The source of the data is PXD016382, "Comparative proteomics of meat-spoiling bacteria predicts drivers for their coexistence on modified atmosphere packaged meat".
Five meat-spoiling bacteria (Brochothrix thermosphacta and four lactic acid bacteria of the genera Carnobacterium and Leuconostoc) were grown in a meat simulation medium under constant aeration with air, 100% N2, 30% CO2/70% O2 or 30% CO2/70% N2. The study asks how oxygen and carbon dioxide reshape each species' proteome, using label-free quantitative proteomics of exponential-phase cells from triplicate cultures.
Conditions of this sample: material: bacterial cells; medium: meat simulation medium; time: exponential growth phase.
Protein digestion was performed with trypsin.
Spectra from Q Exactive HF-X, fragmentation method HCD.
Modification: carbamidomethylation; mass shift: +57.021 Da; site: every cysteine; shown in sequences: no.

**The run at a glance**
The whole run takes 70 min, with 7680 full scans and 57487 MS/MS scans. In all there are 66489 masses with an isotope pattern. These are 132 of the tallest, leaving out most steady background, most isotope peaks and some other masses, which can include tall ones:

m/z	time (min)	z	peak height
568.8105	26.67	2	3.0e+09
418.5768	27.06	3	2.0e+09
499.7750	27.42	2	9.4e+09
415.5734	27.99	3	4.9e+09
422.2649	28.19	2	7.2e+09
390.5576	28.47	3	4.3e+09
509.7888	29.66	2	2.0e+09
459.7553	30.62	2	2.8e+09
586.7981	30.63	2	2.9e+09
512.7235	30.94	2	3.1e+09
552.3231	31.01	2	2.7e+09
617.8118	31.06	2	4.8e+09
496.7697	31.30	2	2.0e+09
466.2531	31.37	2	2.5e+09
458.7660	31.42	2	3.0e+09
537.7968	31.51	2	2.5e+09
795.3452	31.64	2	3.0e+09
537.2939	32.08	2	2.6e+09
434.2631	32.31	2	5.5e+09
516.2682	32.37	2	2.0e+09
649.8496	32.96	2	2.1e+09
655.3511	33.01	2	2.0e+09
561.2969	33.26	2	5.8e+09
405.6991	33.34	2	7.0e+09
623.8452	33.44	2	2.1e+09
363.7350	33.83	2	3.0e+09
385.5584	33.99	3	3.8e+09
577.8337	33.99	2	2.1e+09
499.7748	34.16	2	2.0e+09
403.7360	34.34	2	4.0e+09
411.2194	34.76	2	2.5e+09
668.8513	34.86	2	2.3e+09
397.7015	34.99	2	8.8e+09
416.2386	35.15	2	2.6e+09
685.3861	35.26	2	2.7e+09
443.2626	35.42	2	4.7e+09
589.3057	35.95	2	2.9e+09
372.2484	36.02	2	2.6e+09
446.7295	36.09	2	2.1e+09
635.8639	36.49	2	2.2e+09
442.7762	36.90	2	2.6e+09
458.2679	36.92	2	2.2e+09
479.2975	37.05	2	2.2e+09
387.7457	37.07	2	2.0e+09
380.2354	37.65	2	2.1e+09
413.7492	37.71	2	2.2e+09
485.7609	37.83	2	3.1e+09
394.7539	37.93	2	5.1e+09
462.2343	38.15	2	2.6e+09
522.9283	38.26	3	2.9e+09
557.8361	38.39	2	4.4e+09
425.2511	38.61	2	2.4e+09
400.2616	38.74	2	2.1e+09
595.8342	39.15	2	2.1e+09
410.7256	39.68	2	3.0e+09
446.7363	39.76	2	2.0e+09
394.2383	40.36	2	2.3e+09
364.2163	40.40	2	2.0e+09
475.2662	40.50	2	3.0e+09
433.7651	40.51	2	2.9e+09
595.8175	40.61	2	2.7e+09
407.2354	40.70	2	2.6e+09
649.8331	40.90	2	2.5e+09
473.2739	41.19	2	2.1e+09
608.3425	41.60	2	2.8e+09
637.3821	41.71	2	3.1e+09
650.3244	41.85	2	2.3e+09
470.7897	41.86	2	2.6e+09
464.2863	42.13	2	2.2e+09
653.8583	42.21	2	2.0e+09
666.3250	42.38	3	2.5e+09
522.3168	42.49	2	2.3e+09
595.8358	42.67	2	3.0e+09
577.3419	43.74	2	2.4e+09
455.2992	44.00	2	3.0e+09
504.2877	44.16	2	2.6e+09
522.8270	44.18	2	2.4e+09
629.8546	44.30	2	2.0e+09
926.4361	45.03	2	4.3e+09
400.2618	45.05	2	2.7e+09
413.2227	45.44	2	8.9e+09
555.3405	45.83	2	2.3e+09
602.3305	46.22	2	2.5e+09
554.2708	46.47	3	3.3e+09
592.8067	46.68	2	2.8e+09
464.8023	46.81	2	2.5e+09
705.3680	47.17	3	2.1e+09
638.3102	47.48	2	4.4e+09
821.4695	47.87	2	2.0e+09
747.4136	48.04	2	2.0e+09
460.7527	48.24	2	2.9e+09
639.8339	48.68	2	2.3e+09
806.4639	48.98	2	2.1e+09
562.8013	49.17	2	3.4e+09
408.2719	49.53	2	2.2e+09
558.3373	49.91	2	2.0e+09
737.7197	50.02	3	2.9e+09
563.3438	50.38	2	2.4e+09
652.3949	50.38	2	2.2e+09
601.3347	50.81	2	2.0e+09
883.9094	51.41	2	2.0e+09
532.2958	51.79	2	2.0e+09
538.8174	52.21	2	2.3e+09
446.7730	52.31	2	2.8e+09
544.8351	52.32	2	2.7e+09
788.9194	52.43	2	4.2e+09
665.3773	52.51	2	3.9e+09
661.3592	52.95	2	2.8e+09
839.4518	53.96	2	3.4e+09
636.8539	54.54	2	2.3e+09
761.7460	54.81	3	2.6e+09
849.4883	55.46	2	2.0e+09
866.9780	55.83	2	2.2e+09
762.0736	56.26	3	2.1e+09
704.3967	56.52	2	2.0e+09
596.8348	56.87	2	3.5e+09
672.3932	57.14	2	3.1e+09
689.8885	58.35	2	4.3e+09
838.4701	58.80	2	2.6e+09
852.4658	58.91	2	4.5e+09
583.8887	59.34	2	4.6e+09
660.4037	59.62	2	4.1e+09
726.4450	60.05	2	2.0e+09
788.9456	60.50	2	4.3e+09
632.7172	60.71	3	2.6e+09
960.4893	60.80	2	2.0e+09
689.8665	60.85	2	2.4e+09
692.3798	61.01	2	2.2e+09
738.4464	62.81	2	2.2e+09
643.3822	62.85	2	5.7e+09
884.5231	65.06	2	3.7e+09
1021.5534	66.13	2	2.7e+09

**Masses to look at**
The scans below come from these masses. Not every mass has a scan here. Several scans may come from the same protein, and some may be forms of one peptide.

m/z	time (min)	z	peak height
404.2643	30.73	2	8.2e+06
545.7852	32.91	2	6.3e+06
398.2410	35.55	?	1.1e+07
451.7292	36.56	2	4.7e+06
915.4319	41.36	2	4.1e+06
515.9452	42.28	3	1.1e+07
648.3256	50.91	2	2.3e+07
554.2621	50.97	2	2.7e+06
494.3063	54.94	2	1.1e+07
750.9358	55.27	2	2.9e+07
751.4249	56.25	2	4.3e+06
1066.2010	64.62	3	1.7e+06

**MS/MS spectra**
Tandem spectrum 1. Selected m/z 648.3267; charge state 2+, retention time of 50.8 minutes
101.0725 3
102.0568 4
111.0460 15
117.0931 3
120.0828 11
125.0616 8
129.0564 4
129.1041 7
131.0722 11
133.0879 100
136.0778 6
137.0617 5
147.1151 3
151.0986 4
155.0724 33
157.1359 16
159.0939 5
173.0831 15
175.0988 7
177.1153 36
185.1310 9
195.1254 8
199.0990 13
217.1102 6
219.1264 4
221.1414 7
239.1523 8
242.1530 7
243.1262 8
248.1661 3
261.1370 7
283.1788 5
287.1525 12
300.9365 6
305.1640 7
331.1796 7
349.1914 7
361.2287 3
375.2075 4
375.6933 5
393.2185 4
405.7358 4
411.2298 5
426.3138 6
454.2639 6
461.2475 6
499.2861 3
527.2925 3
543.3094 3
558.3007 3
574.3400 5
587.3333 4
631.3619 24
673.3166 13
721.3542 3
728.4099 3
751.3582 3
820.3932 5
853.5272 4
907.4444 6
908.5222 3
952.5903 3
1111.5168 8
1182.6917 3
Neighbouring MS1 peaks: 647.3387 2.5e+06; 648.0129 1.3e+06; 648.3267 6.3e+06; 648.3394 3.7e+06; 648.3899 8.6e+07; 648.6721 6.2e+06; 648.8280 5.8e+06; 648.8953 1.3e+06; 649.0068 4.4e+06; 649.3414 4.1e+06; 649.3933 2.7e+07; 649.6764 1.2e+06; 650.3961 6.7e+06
Top hit: ALGFSFPDNAEK
Estimated confidence: 90%
Source protein: Glyoxalase (BTBSAS_50137, A0A1D2KG62)
Fragment matches: 102.0568 immonium E, 120.0828 immonium F, 129.1041 y1-H2O, 147.1151 y1, 157.1359 a2, 185.1310 b2, 242.1530 b3, 673.3166 y6, 820.3932 y7, 1111.5168 y10

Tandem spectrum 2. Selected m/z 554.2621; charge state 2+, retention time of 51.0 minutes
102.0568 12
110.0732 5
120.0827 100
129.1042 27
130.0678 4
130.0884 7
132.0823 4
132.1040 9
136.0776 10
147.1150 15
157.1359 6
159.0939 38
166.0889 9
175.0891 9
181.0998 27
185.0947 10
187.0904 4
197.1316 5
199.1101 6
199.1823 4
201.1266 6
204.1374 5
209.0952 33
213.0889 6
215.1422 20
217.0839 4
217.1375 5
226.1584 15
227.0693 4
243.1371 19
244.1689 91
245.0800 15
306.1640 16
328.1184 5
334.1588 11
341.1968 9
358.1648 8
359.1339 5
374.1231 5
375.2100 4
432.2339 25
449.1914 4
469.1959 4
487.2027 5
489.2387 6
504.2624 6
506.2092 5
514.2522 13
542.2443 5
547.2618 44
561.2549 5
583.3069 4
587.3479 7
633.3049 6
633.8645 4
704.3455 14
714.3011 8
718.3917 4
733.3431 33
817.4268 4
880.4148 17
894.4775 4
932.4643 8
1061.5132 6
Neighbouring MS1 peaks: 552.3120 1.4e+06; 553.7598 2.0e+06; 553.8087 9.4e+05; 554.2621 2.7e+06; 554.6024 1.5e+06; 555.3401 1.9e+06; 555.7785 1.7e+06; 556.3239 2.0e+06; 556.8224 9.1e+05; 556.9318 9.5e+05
Top hit: EPFWDGMPK selected as M+1
Estimated confidence: 99%
Source protein: Glyoxalase family protein (BTBSAS_70003, A0A2X0SC92)
Fragment matches: 102.0568 a1, 120.0827 immonium F, 129.1042 y1-H2O, 130.0884 y1-NH3, 147.1150 y1, 159.0939 immonium W, 199.1101 a2, 209.0952 b2-H2O, 226.1584 y2-H2O, 244.1689 y2, 306.1640 FW-CO internal, 334.1588 FW internal, 375.2100 y3, 432.2339 y4, 449.1914 FWD internal, 489.2387 y8 2+, 506.2092 FWDG internal, 542.2443 b4-H2O, 547.2618 y5, 714.3011 b6-H2O, 733.3431 y6, 880.4148 y7

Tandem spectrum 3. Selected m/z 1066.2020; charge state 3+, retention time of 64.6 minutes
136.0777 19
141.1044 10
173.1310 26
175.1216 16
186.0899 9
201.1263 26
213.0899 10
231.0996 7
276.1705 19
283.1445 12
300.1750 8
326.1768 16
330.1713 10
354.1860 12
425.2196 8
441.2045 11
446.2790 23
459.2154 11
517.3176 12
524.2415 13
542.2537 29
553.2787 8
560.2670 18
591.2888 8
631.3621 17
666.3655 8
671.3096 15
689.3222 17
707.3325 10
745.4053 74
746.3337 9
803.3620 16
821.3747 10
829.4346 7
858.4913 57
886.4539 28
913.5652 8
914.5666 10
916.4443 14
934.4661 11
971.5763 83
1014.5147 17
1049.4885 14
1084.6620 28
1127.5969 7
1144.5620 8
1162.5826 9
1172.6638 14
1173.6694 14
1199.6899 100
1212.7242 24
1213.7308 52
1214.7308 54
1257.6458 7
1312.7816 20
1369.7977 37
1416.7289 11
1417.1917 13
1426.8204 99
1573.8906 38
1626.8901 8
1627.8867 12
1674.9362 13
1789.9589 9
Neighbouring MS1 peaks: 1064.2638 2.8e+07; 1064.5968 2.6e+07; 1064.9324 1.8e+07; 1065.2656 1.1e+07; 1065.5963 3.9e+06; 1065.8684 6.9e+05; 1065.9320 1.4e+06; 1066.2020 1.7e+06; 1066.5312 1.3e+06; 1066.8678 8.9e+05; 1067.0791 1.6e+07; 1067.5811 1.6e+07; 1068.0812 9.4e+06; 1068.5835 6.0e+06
Top hit: TVYPLYSLIAHEEYEEMLQGYLQSYR selected as M+1
Estimated confidence: 90%
Source protein: Alpha-mannosidase (CNY62_00310, A0A1D2KUH3)
Fragment matches: 136.0777 immonium Y, 173.1310 a2, 175.1216 y1, 201.1263 b2, 425.2196 y3, 553.2787 y4, 666.3655 y5, 829.4346 y6, 886.4539 y7, 1014.5147 y8, 1127.5969 y9

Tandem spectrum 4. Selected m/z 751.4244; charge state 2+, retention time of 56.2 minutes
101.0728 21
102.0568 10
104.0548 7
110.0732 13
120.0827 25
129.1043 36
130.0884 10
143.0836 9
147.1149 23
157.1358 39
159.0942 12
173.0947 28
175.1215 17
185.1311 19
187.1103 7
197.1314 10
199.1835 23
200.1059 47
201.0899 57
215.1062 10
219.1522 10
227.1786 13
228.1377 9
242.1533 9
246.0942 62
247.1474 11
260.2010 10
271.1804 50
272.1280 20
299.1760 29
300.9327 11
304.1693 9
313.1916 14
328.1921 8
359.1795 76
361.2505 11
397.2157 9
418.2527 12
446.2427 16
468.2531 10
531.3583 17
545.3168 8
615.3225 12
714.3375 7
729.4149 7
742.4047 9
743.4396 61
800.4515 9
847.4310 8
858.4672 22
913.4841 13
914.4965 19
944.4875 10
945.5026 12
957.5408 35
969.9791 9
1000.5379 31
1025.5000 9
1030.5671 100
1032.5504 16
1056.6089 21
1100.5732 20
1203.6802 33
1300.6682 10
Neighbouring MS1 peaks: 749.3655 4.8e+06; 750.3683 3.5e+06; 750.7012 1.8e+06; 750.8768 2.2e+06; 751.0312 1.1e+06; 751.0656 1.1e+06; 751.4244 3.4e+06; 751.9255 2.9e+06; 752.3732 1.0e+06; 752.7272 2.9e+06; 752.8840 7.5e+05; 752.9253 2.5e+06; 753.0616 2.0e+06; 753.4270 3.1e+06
Top hit: AAGVFVVDPN(+0.98)GITIK
Estimated confidence: 98%
Source protein: Glyoxalase family protein (BTBSAS_70003, A0A2X0SC92)
Fragment matches: 120.0827 immonium F, 129.1043 y1-H2O, 130.0884 y1-NH3, 143.0836 b2, 147.1149 y1, 200.1059 b3, 228.1377 AGV internal, 260.2010 y2, 271.1804 a4, 299.1760 b4, 304.1693 GVF internal, 361.2505 y3, 418.2527 a5, 446.2427 b5, 531.3583 y5, 545.3168 b6, 743.4396 y7, 858.4672 y8, 957.5408 y9, 1056.6089 y10, 1203.6802 y11

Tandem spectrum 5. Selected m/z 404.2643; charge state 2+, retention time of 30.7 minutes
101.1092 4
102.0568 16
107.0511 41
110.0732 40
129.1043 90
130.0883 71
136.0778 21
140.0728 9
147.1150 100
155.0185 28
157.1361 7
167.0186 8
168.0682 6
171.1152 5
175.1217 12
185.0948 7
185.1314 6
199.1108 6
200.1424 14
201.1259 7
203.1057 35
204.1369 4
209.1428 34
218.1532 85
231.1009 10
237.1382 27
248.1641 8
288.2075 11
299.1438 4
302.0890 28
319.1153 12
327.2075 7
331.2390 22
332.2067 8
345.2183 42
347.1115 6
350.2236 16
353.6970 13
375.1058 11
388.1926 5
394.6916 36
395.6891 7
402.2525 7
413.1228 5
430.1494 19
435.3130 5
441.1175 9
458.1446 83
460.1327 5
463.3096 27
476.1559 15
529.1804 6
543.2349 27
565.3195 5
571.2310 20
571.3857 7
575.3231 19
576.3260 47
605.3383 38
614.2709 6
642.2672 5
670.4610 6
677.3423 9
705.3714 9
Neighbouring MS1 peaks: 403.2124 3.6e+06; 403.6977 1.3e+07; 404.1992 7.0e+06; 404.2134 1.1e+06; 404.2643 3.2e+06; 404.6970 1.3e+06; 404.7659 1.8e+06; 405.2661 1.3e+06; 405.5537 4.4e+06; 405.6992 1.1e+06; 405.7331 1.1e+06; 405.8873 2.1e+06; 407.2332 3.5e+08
Top hit: HVLIPTK
Estimated confidence: 99%
Source protein: Pyruvate formate-lyase-activating enzyme (pflA, A0A1D2L398)
Fragment matches: 101.1092 immonium K, 110.0732 immonium H, 129.1043 y1-H2O, 130.0883 y1-NH3, 147.1150 y1, 209.1428 a2, 237.1382 b2, 248.1641 y2, 327.2075 y3-H2O, 345.2183 y3, 350.2236 b3, 435.3130 a4, 463.3096 b4, 571.3857 y5, 670.4610 y6

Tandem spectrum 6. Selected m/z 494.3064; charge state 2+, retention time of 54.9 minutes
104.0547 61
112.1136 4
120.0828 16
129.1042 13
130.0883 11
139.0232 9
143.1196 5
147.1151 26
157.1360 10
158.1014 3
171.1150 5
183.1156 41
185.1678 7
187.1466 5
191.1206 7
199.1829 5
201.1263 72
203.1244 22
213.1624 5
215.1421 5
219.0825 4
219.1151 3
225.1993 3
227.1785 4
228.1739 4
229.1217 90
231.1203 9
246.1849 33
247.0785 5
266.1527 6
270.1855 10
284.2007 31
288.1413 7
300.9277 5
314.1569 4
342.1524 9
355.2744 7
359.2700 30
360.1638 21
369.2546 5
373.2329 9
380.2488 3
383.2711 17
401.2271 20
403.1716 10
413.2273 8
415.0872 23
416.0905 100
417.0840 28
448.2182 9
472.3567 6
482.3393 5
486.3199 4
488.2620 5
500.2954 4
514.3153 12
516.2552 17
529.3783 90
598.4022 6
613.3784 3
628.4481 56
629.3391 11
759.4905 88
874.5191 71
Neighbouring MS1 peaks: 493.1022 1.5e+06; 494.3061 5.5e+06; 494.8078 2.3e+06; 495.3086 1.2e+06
Top hit: LDMVGIIVK
Estimated confidence: 99%
Source protein: Glyoxalase (BTBSAS_50137, A0A1D2KG62)
Fragment matches: 104.0547 immonium M, 129.1042 y1-H2O, 130.0883 y1-NH3, 143.1196 GI-CO internal, 147.1151 y1, 171.1150 GI internal, 185.1678 IV-CO internal, 199.1829 II-CO internal, 201.1263 a2, 203.1244 MV-CO internal, 213.1624 IV internal, 219.0825 DM-CO internal, 227.1785 II internal, 228.1739 y2-H2O, 229.1217 b2, 231.1203 MV internal, 246.1849 y2, 247.0785 DM internal, 270.1855 VGI internal, 284.2007 GII internal, 288.1413 MVG internal, 342.1524 b3-H2O, 359.2700 y3, 360.1638 b3, 380.2488 y7 2+, 383.2711 VGII internal, 401.2271 MVGI internal, 403.1716 DMVG internal, 472.3567 y4, 488.2620 a5, 516.2552 b5, 529.3783 y5, 628.4481 y6, 629.3391 b6, 759.4905 y7, 874.5191 y8

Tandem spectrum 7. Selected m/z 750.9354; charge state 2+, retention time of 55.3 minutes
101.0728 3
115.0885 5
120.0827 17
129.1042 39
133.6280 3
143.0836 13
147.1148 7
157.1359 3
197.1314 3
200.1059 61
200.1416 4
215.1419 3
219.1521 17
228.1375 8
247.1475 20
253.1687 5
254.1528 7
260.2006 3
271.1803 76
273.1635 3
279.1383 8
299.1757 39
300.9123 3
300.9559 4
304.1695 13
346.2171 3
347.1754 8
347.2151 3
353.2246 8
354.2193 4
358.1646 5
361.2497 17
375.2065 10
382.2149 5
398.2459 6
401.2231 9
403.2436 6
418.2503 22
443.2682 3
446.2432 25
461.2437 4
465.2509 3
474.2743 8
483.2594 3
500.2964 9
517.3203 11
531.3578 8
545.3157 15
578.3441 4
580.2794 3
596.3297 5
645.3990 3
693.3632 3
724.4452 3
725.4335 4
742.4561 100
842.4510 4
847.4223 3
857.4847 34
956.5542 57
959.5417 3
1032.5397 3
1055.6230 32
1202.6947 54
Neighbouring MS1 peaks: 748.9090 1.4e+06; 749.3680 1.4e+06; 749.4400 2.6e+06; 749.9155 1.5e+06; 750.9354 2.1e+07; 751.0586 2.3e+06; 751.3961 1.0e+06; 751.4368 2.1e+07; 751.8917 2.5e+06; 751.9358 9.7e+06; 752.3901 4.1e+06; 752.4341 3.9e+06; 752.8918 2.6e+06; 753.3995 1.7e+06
Relative to scan 4, the neutral mass is about 0.98 Da lighter. Recurring here: that scan's b3, b4, b5, b6, y1, y2, y3 and y5. Moved by the same mass: scan 4's y7 to 742.4561, y8 to 857.4847, y9 to 956.5542, y10 to 1055.6230, y11 to 1202.6947.
Top hit: AAGVFVVDPNGITIK
Estimated confidence: 99%
Source protein: Glyoxalase family protein (BTBSAS_70003, A0A2X0SC92)
Fragment matches: 115.0885 a2, 120.0827 immonium F, 129.1042 y1-H2O, 143.0836 b2, 147.1148 y1, 197.1314 IT-H2O internal, 200.1059 b3, 215.1419 IT internal, 219.1521 VF-CO internal, 228.1375 AGV internal, 247.1475 VF internal, 260.2006 y2, 271.1803 a4, 299.1757 b4, 304.1695 GVF internal, 346.2171 VFV internal, 361.2497 y3, 375.2065 AGVF internal, 382.2149 PNGI internal, 418.2503 a5, 446.2432 b5, 461.2437 FVVD internal, 483.2594 PNGIT internal, 517.3203 a6, 531.3578 y5, 545.3157 b6, 645.3990 y6, 724.4452 y7-H2O, 725.4335 y7-NH3, 742.4561 y7, 857.4847 y8, 956.5542 y9, 1055.6230 y10, 1202.6947 y11

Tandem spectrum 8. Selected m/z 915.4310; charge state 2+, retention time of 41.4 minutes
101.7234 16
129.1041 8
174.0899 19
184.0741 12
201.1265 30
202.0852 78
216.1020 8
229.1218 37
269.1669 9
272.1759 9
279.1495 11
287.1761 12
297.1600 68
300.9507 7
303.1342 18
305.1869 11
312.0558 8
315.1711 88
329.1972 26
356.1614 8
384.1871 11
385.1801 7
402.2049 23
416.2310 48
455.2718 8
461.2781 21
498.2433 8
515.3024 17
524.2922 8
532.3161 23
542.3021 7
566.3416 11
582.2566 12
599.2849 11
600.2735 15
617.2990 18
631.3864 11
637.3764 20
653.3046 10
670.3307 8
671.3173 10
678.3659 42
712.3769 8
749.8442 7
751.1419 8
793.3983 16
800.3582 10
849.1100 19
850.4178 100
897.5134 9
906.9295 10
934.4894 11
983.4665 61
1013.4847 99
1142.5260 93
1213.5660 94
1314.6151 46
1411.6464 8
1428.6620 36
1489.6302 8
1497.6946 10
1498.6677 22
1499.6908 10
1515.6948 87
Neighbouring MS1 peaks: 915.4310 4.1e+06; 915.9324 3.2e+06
Top hit: NSISNTAEYGDYVSGPR
Estimated confidence: 99%
Source protein: Ketol-acid reductoisomerase (NADP(+)) (ilvC, A0A1D2JR28)
Fragment matches: 174.0899 a2, 184.0741 b2-H2O, 201.1265 SI internal, 202.0852 b2, 216.1020 NT internal, 272.1759 y2, 287.1761 a3, 297.1600 b3-H2O, 303.1342 SNT internal, 315.1711 b3, 329.1972 y3, 385.1801 b4-NH3, 402.2049 b4, 416.2310 y4, 498.2433 b5-H2O, 515.3024 y5, 599.2849 b6-H2O, 600.2735 b6-NH3, 617.2990 b6, 670.3307 b7-H2O, 678.3659 y6, 749.8442 y14-NH3 2+, 793.3983 y7, 800.3582 b8-NH3, 850.4178 y8, 1013.4847 y9, 1142.5260 y10, 1213.5660 y11, 1314.6151 y12, 1411.6464 y13-NH3, 1428.6620 y13, 1497.6946 y14-H2O, 1498.6677 y14-NH3, 1515.6948 y14

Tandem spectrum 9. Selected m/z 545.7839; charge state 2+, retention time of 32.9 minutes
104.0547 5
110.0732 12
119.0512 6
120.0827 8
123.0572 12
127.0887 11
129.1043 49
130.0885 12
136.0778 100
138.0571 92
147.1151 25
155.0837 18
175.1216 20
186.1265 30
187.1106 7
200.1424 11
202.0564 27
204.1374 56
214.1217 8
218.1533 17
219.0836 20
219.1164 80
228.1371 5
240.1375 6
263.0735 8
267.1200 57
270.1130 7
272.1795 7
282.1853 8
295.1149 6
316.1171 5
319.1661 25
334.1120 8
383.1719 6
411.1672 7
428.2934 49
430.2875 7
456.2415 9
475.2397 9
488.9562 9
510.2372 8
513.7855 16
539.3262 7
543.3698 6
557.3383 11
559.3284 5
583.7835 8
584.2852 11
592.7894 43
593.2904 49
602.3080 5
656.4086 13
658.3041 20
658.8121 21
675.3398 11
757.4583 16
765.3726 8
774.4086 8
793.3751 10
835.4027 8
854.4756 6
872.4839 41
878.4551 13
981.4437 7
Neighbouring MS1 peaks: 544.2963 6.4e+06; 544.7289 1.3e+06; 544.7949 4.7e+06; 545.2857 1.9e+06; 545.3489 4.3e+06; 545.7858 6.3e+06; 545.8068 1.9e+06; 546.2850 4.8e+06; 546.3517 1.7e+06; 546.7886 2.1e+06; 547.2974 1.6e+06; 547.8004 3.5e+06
Top hit: AM(+15.99)DTVEPLAK
Estimated confidence: 99%
Source protein: Histidine phosphatase family protein (CNY62_11350, A0A1D2LHN6)
Fragment matches: 104.0547 immonium M, 129.1043 y1-H2O, 130.0885 y1-NH3, 147.1151 y1, 155.0837 b2-CH4SO, 200.1424 y2-H2O, 218.1533 y2, 219.0836 b2, 270.1130 b3-CH4SO, 334.1120 b3, 428.2934 y4, 513.7855 p-CH4SO 2+, 539.3262 y5-H2O, 557.3383 y5, 656.4086 y6, 757.4583 y7, 854.4756 y8-H2O, 872.4839 y8

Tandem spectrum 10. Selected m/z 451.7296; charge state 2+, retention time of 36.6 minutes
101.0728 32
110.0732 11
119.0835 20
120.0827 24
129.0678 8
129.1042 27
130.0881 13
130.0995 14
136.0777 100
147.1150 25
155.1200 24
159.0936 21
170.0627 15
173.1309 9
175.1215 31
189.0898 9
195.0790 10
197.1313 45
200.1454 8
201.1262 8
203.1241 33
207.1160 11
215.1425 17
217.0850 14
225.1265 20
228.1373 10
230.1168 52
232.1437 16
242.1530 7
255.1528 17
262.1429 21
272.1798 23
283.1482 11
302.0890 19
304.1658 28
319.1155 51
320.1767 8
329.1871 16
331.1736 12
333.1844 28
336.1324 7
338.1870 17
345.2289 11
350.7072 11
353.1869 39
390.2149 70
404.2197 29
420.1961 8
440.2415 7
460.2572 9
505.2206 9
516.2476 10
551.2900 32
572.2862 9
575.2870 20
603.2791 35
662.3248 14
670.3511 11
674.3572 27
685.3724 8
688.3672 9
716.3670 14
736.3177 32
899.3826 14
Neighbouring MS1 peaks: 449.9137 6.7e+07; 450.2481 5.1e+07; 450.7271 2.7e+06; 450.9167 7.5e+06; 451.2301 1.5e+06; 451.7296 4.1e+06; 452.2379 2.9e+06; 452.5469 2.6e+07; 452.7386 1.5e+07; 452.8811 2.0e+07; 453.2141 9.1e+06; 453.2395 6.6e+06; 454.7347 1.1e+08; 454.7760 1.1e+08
Top hit: WLSPDER
Estimated confidence: 90%
Source protein: Alpha-mannosidase (CNY62_00310, A0A1D2KUH3)
Fragment matches: 159.0936 immonium W, 175.1215 y1, 272.1798 a2, 304.1658 y2, 516.2476 y4, 603.2791 y5, 716.3670 y6

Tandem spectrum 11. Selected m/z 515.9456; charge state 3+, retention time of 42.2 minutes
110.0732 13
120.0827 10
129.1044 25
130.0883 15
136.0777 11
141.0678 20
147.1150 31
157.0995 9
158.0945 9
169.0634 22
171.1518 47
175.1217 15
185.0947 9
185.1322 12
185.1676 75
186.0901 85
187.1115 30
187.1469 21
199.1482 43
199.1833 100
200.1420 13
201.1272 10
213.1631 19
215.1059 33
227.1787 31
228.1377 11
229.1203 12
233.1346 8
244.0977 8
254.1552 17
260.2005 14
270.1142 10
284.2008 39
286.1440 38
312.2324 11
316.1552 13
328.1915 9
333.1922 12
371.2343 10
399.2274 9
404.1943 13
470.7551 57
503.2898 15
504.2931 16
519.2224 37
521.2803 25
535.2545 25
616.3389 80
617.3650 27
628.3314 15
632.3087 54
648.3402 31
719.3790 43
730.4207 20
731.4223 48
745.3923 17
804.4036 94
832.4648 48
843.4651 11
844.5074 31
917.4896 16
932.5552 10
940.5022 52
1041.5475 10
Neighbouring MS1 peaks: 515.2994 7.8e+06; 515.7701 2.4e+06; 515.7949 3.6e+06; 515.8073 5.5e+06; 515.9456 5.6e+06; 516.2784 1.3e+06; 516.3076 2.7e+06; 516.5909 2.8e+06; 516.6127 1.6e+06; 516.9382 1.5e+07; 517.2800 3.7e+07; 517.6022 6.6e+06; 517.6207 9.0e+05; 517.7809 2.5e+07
Top hit: unidentified

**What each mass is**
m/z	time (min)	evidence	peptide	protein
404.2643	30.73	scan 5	HVLIPTK	pflA
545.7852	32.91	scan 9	AM(+15.99)DTVEPLAK	Histidine phosphatase family protein (A0A1D2LHN6)
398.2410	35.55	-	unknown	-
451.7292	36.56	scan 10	WLSPDER	Alpha-mannosidase (A0A1D2KUH3)
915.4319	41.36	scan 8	NSISNTAEYGDYVSGPR	ilvC
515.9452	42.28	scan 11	unknown	-
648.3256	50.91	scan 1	ALGFSFPDNAEK	Glyoxalase (A0A1D2KG62)
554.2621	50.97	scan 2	EPFWDGMPK selected as M+1	Glyoxalase family protein (A0A2X0SC92)
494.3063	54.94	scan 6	LDMVGIIVK	Glyoxalase (A0A1D2KG62)
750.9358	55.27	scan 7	AAGVFVVDPNGITIK	Glyoxalase family protein (A0A2X0SC92)
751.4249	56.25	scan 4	AAGVFVVDPN(+0.98)GITIK	Glyoxalase family protein (A0A2X0SC92)
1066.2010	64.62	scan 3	TVYPLYSLIAHEEYEEMLQGYLQSYR selected as M+1	Alpha-mannosidase (A0A1D2KUH3)

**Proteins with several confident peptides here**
- Scans 1 and 6: 2 peptides of Glyoxalase (BTBSAS_50137, A0A1D2KG62). These scans cover residues 3-11 and 22-33 of its 126 residues.
- Scans 2, 4 and 7: 2 peptides of Glyoxalase family protein (BTBSAS_70003, A0A2X0SC92). These scans cover residues 157-165 and 261-275 of its 283 residues.
- Scans 3 and 10: 2 peptides of Alpha-mannosidase (CNY62_00310, A0A1D2KUH3). These scans cover residues 335-360 and 368-374 of its 734 residues.